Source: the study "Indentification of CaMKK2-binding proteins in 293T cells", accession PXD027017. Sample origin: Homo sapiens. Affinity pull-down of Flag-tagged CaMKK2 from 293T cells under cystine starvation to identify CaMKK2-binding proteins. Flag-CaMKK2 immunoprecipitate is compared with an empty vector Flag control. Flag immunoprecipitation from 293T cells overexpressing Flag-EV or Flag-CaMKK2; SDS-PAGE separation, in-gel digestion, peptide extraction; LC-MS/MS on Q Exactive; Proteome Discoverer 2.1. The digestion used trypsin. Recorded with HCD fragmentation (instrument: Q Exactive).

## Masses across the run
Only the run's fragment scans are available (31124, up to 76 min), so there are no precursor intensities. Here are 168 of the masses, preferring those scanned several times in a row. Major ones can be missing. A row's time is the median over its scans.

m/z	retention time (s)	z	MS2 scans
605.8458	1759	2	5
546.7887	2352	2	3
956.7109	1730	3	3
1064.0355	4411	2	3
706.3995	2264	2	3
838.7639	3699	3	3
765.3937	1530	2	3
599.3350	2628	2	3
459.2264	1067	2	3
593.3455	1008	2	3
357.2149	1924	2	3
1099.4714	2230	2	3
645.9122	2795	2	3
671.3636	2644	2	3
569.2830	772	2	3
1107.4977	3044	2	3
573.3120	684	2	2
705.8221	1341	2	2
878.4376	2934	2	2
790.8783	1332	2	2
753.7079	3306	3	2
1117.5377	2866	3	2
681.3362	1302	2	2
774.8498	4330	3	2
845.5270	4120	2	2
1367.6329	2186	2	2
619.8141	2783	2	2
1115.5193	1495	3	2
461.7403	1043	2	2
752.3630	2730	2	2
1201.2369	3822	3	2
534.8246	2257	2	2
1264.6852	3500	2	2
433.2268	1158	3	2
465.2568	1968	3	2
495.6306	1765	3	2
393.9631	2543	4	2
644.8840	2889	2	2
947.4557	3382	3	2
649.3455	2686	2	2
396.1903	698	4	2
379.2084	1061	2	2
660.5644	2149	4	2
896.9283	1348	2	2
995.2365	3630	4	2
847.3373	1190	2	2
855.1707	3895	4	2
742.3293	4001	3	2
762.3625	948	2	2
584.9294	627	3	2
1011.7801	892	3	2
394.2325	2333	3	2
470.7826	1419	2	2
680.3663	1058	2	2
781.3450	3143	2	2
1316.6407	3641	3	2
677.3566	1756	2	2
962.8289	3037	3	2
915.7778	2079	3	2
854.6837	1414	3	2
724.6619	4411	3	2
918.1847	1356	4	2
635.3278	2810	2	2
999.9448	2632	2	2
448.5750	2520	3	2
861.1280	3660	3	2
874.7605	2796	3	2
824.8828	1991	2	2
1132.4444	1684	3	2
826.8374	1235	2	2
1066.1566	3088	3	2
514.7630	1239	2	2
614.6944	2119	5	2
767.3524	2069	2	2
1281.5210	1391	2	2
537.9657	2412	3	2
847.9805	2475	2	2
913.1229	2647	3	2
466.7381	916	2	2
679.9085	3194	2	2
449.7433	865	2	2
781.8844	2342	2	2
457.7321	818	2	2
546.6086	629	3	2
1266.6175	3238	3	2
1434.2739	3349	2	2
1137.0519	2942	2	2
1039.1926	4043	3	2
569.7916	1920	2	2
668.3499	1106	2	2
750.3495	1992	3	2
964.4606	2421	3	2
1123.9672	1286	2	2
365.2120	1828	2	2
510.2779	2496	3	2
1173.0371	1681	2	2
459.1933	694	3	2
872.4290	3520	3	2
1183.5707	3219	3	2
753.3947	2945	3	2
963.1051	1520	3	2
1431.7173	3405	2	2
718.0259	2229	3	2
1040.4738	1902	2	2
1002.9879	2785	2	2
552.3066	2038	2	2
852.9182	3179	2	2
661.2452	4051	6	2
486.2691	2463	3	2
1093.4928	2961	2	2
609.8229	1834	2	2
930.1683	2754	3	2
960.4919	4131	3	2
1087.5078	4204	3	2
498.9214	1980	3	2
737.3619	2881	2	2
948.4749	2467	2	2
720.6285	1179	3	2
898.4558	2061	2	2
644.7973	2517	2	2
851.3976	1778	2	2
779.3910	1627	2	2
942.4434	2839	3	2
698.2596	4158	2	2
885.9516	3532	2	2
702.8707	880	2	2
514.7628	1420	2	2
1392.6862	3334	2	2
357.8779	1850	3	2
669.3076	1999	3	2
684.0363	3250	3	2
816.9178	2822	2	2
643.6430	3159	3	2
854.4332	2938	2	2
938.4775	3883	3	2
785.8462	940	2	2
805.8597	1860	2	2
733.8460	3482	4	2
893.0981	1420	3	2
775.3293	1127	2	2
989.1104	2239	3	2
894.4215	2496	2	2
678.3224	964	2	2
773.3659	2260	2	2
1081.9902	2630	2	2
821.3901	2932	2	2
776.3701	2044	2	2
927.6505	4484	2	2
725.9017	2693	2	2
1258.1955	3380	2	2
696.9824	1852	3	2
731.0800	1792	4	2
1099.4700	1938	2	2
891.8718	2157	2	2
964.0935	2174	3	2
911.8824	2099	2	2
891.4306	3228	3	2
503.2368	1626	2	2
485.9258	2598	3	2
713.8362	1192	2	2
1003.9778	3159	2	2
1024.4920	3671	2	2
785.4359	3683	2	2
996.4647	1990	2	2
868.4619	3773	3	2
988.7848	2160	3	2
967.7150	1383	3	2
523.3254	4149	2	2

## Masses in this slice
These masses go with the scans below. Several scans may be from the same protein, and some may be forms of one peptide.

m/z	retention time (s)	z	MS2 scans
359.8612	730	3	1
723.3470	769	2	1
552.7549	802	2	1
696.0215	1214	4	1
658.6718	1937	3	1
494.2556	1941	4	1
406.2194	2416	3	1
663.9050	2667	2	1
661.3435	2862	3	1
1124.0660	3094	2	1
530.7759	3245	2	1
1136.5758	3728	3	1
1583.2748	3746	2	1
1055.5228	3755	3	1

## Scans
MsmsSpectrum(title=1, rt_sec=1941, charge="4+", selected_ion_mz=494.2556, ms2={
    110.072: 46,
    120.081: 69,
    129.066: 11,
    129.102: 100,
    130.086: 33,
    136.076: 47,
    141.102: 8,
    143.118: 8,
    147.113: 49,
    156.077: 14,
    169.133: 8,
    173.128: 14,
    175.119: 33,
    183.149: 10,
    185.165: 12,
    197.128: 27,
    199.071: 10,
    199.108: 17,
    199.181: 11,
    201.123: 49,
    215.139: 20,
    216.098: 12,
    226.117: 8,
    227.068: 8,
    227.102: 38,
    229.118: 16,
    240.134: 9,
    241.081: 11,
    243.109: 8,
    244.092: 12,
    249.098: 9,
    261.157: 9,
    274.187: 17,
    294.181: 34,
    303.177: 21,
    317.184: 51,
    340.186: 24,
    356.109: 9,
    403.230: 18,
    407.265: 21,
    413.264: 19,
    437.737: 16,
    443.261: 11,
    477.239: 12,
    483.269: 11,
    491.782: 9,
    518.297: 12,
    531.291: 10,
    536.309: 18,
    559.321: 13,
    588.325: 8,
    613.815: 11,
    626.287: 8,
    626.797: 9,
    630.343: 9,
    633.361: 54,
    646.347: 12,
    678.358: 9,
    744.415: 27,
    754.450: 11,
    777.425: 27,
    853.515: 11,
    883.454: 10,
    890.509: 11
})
Interpretation: KEGKPTIVEEDDPELFK (firm, 99%)
From: DnaJ homolog subfamily C member 8 (DNAJC8, O75937)
Fragment ions:
immonium F: 120.081
y1-H2O: 129.102
y1-NH3: 130.086
y1: 147.113
b2-H2O: 240.134
y2: 294.181
y5(2+): 317.184
int PEL: 340.186
y3: 407.265
b4: 443.261
b9-NH3(2+): 483.269
b9(2+): 491.782
y4-H2O: 518.297
y4: 536.309
b11(2+): 613.815
y5: 633.361
b7: 754.450
b8: 853.515

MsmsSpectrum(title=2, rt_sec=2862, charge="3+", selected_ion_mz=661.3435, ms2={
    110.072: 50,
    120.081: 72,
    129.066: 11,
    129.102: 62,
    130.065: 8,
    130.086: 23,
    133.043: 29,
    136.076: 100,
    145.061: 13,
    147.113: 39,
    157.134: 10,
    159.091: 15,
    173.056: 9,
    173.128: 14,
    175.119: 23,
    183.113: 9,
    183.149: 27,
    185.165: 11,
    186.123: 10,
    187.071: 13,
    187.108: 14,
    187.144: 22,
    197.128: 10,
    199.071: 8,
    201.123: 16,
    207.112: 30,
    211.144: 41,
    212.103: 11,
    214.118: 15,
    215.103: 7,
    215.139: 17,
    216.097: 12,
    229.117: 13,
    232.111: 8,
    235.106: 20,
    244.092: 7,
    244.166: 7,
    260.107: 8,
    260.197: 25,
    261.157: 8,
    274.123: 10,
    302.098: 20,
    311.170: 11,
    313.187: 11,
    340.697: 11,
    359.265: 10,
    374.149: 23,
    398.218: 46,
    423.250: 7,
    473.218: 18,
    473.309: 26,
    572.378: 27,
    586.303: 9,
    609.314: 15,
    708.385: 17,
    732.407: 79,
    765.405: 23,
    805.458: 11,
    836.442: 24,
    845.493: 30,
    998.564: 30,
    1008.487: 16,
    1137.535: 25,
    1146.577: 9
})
Interpretation: IFHPNVGAN[Deamidated]GEIC[Carbamidomethyl]VNVLK (firm, 98%)
From: Ubiquitin-conjugating enzyme E2 S (UBE2S, Q16763)
Fragment ions:
immonium H: 110.072
immonium F: 120.081
int GA: 129.066
y1-H2O: 129.102
y1-NH3: 130.086
immonium C(cam): 133.043
int N[Deamidated]G-CO: 145.061
y1: 147.113
int N[Deamidated]G: 173.056
int NV-CO: 186.123
int AN[Deamidated]: 187.071
int PN: 212.103
int NV: 214.118
int C[Carbamidomethyl]V-CO: 232.111
int GAN[Deamidated]: 244.092
int C[Carbamidomethyl]V: 260.107
y2: 260.197
b2: 261.157
int IC[Carbamidomethyl]: 274.123
int N[Deamidated]GE: 302.098
int PNV: 311.170
int VNV: 313.187
y3: 359.265
int C[Carbamidomethyl]VN: 374.149
b3: 398.218
y7(2+): 423.250
int C[Carbamidomethyl]VNV: 473.218
y4: 473.309
y5: 572.378
b5: 609.314
b6: 708.385
y6: 732.407
b7: 765.405
b8: 836.442
y7: 845.493
b10: 1008.487
b11: 1137.535
y10: 1146.577

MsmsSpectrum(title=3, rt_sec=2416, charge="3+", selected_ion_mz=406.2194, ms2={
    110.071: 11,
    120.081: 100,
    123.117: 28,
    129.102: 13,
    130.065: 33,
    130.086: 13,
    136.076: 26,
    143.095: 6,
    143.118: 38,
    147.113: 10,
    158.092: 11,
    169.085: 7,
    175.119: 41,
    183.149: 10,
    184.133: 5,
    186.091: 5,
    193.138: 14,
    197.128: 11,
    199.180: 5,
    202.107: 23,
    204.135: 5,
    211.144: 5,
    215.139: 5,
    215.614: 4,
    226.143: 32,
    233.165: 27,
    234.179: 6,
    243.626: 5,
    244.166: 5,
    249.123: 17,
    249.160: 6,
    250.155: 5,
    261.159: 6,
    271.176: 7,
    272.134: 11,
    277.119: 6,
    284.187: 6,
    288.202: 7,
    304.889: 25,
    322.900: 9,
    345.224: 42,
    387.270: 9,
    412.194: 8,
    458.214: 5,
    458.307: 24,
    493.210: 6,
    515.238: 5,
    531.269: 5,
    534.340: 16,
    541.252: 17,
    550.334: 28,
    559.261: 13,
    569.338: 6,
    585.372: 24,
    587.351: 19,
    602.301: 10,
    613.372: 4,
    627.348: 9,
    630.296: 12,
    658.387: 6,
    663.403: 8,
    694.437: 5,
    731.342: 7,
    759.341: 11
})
Interpretation: RDWTAELGIR (firm, 99%)
From: Ubiquitin-conjugating enzyme E2 S (UBE2S, Q16763)
Fragment ions:
y1-NH3: 158.092
y1: 175.119
y2-NH3: 271.176
b2: 272.134
y2: 288.202
y3: 345.224
b3: 458.214
y4: 458.307
a4: 531.269
b4-H2O: 541.252
b4: 559.261
y5-H2O: 569.338
y5: 587.351
a5: 602.301
b5: 630.296
y6: 658.387
a6: 731.342
b6: 759.341

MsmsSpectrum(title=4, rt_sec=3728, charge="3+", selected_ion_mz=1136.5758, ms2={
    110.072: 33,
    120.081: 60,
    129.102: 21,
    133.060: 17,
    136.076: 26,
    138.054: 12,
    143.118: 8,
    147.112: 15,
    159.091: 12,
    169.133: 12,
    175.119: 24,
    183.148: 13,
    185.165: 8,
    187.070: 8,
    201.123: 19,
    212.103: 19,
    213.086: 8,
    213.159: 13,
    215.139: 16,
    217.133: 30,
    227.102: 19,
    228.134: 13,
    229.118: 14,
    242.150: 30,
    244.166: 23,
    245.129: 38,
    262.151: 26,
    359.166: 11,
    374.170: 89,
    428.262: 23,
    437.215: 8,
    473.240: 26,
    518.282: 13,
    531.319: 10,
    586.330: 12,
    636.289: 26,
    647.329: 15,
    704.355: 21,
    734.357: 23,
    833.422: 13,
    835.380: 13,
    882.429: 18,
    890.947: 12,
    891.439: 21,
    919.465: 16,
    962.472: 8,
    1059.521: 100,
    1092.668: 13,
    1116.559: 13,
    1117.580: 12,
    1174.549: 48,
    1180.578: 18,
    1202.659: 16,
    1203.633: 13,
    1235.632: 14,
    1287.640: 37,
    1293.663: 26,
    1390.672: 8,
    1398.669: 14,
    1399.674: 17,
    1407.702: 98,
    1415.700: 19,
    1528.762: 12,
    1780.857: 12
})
Interpretation: [Carbamidomethyl]-LTRPGSSYFNLNPFEVLQIDPEVTDEEIK (speculative, 25%)
From: DnaJ homolog subfamily C member 8 (DNAJC8, O75937), if the peptide is right
Fragment ions:
immonium F: 120.081
y1-H2O: 129.102
immonium Y: 136.076
a1: 143.118
y1: 147.112
int VL-CO: 185.165
int VT: 201.123
int NP: 212.103
int DP: 213.086
int VL: 213.159
int PF-CO: 217.133
int PE: 227.102
int NL: 228.134
int EV: 229.118
int LQ: 242.150
a2: 244.166
int PF: 245.129
y6-NH3(2+): 359.166
int PFE: 374.170
b3: 428.262
int PFEV: 473.240
y4: 518.282
b11(2+): 647.329
b12(2+): 704.355
y6: 734.357
y7: 833.422
b15-NH3(2+): 882.429
b15(2+): 890.947
b8: 919.465
y8: 962.472
y9: 1059.521
b19(2+): 1117.580
y10: 1174.549
b10: 1180.578
y11: 1287.640
b11: 1293.663
b12-NH3: 1390.672
y12-NH3: 1398.669
y12-NH3 M+1: 1399.674
b12: 1407.702
y12: 1415.700
y13: 1528.762
b15: 1780.857

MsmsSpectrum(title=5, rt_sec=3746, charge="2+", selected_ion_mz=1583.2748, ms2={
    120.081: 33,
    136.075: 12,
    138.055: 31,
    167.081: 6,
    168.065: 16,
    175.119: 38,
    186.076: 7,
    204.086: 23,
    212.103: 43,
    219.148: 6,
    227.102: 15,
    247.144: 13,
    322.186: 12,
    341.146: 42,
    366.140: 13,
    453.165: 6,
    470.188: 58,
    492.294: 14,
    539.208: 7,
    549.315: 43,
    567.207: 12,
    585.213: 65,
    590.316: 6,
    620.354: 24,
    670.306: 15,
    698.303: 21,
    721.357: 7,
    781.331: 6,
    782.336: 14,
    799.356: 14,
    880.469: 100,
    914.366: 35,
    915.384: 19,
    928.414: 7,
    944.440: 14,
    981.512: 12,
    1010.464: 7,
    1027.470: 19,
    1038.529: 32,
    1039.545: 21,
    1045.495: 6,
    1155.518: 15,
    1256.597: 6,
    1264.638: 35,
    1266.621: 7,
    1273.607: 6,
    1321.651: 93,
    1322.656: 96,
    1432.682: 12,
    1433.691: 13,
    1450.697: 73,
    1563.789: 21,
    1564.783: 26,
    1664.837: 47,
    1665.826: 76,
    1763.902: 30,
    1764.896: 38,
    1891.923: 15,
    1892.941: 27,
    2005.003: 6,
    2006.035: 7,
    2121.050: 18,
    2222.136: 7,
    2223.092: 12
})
Interpretation: VFPNEEDLTDLQ[Deamidated]VTIEGPEGTPYAGGLFR (good, 90%); or VFPNEEDLTDLQVTIEGPEGTPYAGGLFR picked at isotope +1 (speculative, 5%)
From: Ubiquitin-conjugating enzyme E2 S (UBE2S, Q16763)
Fragment ions for the leading candidate:
immonium F: 120.081
immonium Y: 136.075
y1: 175.119
int PN: 212.103
a2: 219.148
int PE: 227.102
b2: 247.144
y2: 322.186
int PNE: 341.146
int PNEE: 470.188
y4: 492.294
y5: 549.315
int PNEED: 585.213
y6: 620.354
b6-H2O: 698.303
y8: 880.469
b8: 944.440
y9: 981.512
b9-H2O: 1027.470
y10: 1038.529
b9: 1045.495
y12: 1264.638
b11: 1273.607
y13: 1321.651
y13 M+1: 1322.656
y14-H2O: 1432.682
y14-NH3: 1433.691
y14: 1450.697
y15: 1563.789
y15 M+1: 1564.783
y16: 1664.837
y17: 1763.902
y17 M+1: 1764.896
y18: 1892.941
y19: 2006.035
y20: 2121.050
y21: 2222.136

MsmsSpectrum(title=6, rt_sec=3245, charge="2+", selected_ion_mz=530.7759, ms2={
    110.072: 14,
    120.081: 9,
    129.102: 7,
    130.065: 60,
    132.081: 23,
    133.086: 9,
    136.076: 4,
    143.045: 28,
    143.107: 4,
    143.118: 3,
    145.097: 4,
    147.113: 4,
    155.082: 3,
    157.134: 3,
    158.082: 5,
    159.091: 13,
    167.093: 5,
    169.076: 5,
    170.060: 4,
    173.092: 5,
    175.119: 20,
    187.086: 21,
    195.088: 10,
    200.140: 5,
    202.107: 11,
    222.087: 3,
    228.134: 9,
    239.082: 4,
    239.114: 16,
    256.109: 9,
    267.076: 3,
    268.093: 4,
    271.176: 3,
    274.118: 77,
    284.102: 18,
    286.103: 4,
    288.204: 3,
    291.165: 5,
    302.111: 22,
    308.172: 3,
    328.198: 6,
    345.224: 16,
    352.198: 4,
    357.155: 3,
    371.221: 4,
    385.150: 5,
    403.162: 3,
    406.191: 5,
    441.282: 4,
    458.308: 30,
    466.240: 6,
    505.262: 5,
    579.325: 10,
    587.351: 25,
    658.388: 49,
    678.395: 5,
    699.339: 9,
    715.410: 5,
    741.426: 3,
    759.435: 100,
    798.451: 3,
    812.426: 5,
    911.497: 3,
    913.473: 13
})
Relative to scan 3, this peptide measures about 156.10 Da lighter. Recurring here: scan 3's y1, y2, y3, y4, y5 and y6. Moved by the same mass: that scan's b3 to 302.111 (b2 here), b4 to 403.162 (b3 here).
Interpretation: DWTAELGIR (firm, 99%)
From: Ubiquitin-conjugating enzyme E2 S (UBE2S, Q16763)
Fragment ions:
int TA-CO: 145.097
int TA-H2O: 155.082
immonium W: 159.091
int TA: 173.092
y1: 175.119
y2-NH3: 271.176
a2: 274.118
b2-H2O: 284.102
y2: 288.204
b2: 302.111
y3-NH3: 328.198
y3: 345.224
b3-H2O: 385.150
b3: 403.162
y4-NH3: 441.282
y4: 458.308
y5: 587.351
y6: 658.388
y7-H2O: 741.426
y7: 759.435

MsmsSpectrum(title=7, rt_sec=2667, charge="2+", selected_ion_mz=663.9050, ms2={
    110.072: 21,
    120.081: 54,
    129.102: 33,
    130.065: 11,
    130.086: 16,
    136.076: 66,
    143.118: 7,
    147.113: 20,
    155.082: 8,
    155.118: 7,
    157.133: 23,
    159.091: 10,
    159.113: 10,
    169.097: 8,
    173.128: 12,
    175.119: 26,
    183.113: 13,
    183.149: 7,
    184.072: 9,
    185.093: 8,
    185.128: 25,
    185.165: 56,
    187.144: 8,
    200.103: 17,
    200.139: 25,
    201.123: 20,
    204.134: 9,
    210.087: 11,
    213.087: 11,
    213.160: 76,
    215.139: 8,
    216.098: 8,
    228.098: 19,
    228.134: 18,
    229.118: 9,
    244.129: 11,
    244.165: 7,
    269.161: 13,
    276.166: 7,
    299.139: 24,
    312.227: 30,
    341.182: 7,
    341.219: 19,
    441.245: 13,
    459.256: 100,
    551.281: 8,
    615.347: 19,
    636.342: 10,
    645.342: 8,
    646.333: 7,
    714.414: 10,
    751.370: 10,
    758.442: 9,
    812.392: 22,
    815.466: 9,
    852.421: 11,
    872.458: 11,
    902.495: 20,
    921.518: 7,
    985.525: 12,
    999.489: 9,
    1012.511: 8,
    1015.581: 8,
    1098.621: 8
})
Interpretation: LVVLSTVGVPGTGK (firm, 99%)
From: Up-regulator of cell proliferation (URGCP, Q8TCY9)
Fragment ions:
y1-H2O: 129.102
y1-NH3: 130.086
y1: 147.113
a2: 185.165
y2: 204.134
b2: 213.160
int GTG: 216.098
b3: 312.227
y5-H2O: 441.245
y5: 459.256
y7: 615.347
y8: 714.414
y9: 815.466
y10: 902.495
y11: 1015.581

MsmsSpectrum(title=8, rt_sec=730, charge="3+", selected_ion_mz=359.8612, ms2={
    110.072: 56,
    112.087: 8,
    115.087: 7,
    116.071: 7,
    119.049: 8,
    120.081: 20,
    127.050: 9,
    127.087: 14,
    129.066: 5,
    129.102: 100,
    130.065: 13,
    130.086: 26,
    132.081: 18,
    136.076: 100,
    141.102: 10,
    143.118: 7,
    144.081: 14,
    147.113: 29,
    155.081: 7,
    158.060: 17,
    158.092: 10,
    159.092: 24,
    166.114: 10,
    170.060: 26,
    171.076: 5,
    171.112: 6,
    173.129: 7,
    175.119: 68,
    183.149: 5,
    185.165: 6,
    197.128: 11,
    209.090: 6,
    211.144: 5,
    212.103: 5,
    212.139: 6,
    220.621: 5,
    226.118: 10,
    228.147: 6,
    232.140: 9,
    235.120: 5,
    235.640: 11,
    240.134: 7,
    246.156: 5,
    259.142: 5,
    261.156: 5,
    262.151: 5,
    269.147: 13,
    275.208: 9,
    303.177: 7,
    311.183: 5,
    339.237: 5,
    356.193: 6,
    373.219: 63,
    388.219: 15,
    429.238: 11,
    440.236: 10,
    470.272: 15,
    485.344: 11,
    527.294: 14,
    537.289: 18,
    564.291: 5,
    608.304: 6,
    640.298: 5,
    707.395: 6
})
Interpretation: KTSAYGPPTR (firm, 99%)
From: WW domain-binding protein 11 (WBP11, Q9Y2W2)
Fragment ions:
immonium R-NH3: 112.087
immonium Y: 136.076
y1-NH3: 158.092
y1: 175.119
b2-H2O: 212.139
y4(2+): 235.640
y2-NH3: 259.142
y3-NH3: 356.193
y3: 373.219
b4: 388.219
y4: 470.272
y5: 527.294
b6: 608.304

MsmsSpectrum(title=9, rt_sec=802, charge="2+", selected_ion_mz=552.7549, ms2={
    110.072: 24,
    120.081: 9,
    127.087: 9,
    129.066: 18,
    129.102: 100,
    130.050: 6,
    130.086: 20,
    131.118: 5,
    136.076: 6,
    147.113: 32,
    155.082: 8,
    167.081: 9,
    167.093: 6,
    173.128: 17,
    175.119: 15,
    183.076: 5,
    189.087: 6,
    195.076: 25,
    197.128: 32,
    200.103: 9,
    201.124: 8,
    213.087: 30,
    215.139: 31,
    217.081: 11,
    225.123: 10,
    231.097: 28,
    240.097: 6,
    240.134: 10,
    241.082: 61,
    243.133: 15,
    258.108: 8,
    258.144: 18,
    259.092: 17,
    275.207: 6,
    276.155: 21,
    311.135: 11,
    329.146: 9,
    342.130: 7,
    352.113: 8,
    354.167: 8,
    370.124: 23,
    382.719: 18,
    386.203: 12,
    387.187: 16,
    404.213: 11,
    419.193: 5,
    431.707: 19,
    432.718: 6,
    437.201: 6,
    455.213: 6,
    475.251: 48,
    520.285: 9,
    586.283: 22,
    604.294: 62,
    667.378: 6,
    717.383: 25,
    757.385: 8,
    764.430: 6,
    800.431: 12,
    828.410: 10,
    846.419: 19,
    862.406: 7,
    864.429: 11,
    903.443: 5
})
Interpretation: EEEIEAQEK (firm, 99%)
From: DnaJ homolog subfamily C member 8 (DNAJC8, O75937)
Fragment ions:
y1-H2O: 129.102
y1-NH3: 130.086
y1: 147.113
int AQ: 200.103
int EI-CO: 215.139
int EI-H2O: 225.123
a2: 231.097
int QE-H2O: 240.097
b2-H2O: 241.082
int EI: 243.133
int QE: 258.108
y2-H2O: 258.144
b2: 259.092
y2: 276.155
int EAQ-H2O: 311.135
int EAQ: 329.146
b3-H2O: 370.124
y3-H2O: 386.203
y3-NH3: 387.187
y3: 404.213
y4: 475.251
y5-H2O: 586.283
y5: 604.294
y6: 717.383
y7-H2O: 828.410
y7: 846.419

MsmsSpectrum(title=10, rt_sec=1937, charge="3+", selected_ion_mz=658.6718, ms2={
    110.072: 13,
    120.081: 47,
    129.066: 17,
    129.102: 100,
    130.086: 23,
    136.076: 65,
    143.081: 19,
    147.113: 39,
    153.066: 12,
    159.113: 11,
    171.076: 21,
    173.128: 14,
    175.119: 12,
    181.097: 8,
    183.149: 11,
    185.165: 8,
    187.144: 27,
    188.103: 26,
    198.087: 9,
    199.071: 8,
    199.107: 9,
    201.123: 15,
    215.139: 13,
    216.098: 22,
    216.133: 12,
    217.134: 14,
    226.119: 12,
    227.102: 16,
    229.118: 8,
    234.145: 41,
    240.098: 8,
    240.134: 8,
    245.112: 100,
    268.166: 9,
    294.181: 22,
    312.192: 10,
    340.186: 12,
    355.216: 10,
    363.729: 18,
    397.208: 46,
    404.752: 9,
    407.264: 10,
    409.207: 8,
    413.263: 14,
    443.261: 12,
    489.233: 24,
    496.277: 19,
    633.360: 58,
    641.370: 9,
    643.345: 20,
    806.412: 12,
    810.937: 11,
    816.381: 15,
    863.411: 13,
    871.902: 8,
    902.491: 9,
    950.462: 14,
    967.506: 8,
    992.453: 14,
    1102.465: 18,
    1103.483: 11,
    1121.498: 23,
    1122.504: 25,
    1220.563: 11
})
Same neutral mass as scan 1, in a different charge state and at about the same time. Recurring here: that scan's b4, y1, y2, y3 and y5.
Interpretation: KEGKPTIVEEDDPELFK (firm, 99%)
From: DnaJ homolog subfamily C member 8 (DNAJC8, O75937)
Fragment ions:
immonium F: 120.081
y1-H2O: 129.102
y1-NH3: 130.086
y1: 147.113
b2-H2O: 240.134
y2: 294.181
int PTI: 312.192
int PEL: 340.186
y3: 407.264
b4: 443.261
y5: 633.360
y7: 863.411
y8: 992.453
y9-H2O: 1103.483
y9: 1121.498
y9 M+1: 1122.504
y10: 1220.563

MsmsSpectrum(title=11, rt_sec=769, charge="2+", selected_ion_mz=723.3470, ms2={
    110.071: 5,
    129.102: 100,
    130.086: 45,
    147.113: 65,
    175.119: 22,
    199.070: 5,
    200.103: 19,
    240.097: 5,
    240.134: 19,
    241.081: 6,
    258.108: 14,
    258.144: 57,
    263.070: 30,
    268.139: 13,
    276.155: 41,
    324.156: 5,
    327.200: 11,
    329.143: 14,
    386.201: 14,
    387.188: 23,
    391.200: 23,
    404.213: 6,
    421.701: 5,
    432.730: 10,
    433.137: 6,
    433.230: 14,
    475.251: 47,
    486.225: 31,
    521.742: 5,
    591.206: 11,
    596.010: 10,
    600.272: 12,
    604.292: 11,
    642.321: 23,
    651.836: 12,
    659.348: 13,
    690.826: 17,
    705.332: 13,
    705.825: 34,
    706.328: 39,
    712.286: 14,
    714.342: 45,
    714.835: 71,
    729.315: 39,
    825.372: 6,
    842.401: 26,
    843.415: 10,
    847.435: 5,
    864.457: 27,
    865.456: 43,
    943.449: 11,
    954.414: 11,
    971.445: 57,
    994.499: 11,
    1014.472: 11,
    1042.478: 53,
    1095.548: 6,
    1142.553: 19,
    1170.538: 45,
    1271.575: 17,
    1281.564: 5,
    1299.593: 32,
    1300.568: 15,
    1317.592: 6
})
Interpretation: QREE[Carbamidomethyl]EIEAQEK (tentative, 45%); or QRE[Carbamidomethyl]EEIEAQEK (speculative, 20%)
From: DnaJ homolog subfamily C member 8 (DNAJC8, O75937), if the peptide is right
Fragment ions for the leading candidate:
y1-H2O: 129.102
y1-NH3: 130.086
y1: 147.113
int AQ: 200.103
int QE-H2O: 240.097
int QE: 258.108
y2-H2O: 258.144
b2-NH3: 268.139
y2: 276.155
int EAQ: 329.143
y3-H2O: 386.201
y3-NH3: 387.188
y3: 404.213
b6(2+): 421.701
y4: 475.251
b7(2+): 486.225
b8(2+): 521.742
b4: 600.272
y5: 604.292
b5-NH3: 712.286
p-H2O(2+): 714.342
p-NH3(2+): 714.835
b5: 729.315
b6-NH3: 825.372
b6: 842.401
a7: 943.449
b7-NH3: 954.414
b7: 971.445
y8-H2O: 1014.472
b8: 1042.478
b9: 1170.538
b10-H2O: 1281.564

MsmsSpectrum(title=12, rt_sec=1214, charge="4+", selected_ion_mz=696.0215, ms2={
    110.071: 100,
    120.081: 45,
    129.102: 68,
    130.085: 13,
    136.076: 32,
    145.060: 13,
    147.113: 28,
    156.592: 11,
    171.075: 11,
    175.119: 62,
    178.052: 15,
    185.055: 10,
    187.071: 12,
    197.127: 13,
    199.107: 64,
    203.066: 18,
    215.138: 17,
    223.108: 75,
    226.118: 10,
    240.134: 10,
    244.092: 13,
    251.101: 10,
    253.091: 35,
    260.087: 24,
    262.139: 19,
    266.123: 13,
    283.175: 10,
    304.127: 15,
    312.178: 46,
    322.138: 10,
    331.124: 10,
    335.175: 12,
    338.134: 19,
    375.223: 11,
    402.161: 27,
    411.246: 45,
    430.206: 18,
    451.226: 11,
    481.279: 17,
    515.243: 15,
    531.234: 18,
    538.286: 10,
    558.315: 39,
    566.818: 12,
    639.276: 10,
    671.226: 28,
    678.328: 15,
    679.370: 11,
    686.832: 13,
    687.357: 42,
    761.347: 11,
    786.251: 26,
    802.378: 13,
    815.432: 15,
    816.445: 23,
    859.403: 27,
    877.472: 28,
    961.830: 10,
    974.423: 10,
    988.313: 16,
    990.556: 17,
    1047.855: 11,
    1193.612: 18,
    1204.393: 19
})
Interpretation: HDDSTDDSDTDKSDGESDGDEFVHR (firm, 99%)
From: WW domain-binding protein 11 (WBP11, Q9Y2W2)
Fragment ions:
immonium H: 110.071
immonium F: 120.081
y2(2+): 156.592
y1: 175.119
int DS-H2O: 185.055
int GE: 187.071
int DS: 203.066
b2: 253.091
int SDG: 260.087
y2: 312.178
y5-H2O(2+): 335.175
y3: 411.246
y7(2+): 430.206
y9(2+): 531.234
y4: 558.315
b6: 671.226
y5: 687.357
b7: 786.251
y6: 802.378
y7: 859.403
b18(2+): 961.830
y8: 974.423
b9: 988.313
b20(2+): 1047.855
b11: 1204.393

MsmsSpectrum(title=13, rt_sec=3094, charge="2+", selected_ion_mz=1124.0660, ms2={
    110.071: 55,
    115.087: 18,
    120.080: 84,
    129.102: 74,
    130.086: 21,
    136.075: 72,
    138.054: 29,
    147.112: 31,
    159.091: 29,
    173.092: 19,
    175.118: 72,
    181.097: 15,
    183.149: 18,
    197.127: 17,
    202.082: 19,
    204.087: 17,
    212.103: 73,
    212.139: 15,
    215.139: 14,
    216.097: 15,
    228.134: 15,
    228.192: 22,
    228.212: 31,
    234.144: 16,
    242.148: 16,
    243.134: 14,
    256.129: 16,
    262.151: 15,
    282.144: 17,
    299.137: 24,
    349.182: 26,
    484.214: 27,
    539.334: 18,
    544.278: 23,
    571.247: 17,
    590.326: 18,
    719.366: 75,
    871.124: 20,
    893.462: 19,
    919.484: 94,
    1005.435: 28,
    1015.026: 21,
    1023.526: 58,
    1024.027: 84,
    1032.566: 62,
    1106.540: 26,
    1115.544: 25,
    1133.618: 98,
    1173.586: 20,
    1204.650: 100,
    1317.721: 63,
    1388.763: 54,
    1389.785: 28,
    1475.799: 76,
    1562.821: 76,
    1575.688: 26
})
Interpretation: NSPNSGQSSALATLTVEQLSSR (firm, 99%)
From: Glucocorticoid-induced transcript 1 protein (GLCCI1, Q86VQ1)
Fragment ions:
int AT: 173.092
y1: 175.118
int TL-H2O: 197.127
b2: 202.082
int PN: 212.103
int TL: 215.139
int QS: 216.097
int QL: 242.148
y2: 262.151
b3: 299.137
y3: 349.182
int PNSGQ: 484.214
int PNSGQS: 571.247
y5: 590.326
y6: 719.366
y8: 919.484
y20-NH3(2+): 1015.026
y20(2+): 1023.526
y20(2+) M+1: 1024.027
y9: 1032.566
p-NH3(2+): 1115.544
y10: 1133.618
y11: 1204.650
y12: 1317.721
y13: 1388.763
y14: 1475.799
y15: 1562.821

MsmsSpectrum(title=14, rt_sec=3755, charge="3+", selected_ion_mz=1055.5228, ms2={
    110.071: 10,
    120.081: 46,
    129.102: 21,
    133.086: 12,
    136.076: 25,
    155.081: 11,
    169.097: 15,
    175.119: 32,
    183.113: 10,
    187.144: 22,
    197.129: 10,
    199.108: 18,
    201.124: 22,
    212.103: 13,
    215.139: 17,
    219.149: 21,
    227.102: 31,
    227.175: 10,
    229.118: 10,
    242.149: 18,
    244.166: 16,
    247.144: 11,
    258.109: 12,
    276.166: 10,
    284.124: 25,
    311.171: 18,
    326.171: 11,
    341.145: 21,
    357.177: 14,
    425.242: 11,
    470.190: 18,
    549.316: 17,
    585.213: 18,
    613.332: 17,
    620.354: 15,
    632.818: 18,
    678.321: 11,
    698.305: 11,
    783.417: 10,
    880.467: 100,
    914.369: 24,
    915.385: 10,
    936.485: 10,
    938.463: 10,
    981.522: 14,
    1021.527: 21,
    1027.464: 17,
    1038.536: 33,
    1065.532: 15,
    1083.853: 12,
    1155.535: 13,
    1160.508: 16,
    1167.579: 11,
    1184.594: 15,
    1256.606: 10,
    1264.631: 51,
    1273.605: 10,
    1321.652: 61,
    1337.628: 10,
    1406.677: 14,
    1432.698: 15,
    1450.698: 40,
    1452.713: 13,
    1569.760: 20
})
Against scan 5, the neutral mass is about 0.99 Da lighter. The peaks in common include scan 5's y5, y6, y8, y9, y10, y12, y13 and y14.
Interpretation: VFPNEEDLTDLQVTIEGPEGTPYAGGLFR (firm, 99%)
From: Ubiquitin-conjugating enzyme E2 S (UBE2S, Q16763)
Fragment ions:
immonium F: 120.081
immonium Y: 136.076
int GP: 155.081
y1: 175.119
int VT-H2O: 183.113
int LT-CO: 187.144
int LT-H2O: 197.129
int TP: 199.108
int VT: 201.124
int PN: 212.103
int LT: 215.139
a2: 219.149
int PE: 227.102
int DL: 229.118
int LQ: 242.149
b2: 247.144
int EGP: 284.124
int PNE: 341.145
int DLQ: 357.177
int PNEE: 470.190
y5: 549.316
int PNEED: 585.213
y6: 620.354
y12(2+): 632.818
y7: 783.417
y8: 880.467
y9: 981.522
b9-H2O: 1027.464
y10: 1038.536
b10: 1160.508
y11: 1167.579
y12: 1264.631
b11: 1273.605
y13: 1321.652
y14-H2O: 1432.698
y14: 1450.698

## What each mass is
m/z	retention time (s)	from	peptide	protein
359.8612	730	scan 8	KTSAYGPPTR	WBP11
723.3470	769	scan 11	QREE[Carbamidomethyl]EIEAQEK (only a guess)	DNAJC8, if the peptide is right
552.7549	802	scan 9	EEEIEAQEK	DNAJC8
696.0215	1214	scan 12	HDDSTDDSDTDKSDGESDGDEFVHR	WBP11
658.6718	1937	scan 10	KEGKPTIVEEDDPELFK	DNAJC8
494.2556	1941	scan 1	KEGKPTIVEEDDPELFK	DNAJC8
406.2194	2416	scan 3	RDWTAELGIR	UBE2S
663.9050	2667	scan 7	LVVLSTVGVPGTGK	URGCP
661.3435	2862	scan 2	IFHPNVGAN[Deamidated]GEIC[Carbamidomethyl]VNVLK	UBE2S
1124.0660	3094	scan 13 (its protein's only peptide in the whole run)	NSPNSGQSSALATLTVEQLSSR	GLCCI1 (rests on one peptide)
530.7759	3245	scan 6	DWTAELGIR	UBE2S
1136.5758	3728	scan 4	[Carbamidomethyl]-LTRPGSSYFNLNPFEVLQIDPEVTDEEIK (only a guess)	DNAJC8, if the peptide is right
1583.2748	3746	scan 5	VFPNEEDLTDLQ[Deamidated]VTIEGPEGTPYAGGLFR	UBE2S
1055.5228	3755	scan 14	VFPNEEDLTDLQVTIEGPEGTPYAGGLFR	UBE2S

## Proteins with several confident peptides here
- Scans 1, 9 and 10: 2 peptides of DnaJ homolog subfamily C member 8 (DNAJC8, O75937). These scans cover residues 143-159 and 193-201 of its 253 residues. Scans 4 and 11 may belong here too.
- Scans 2, 3, 5, 6 and 14: 4 peptides of Ubiquitin-conjugating enzyme E2 S (UBE2S, Q16763). These scans cover residues 33-61 and 83-110 of its 222 residues.
- Scans 8 and 12: 2 peptides of WW domain-binding protein 11 (WBP11, Q9Y2W2). These scans cover residues 169-178 and 267-291 of its 641 residues.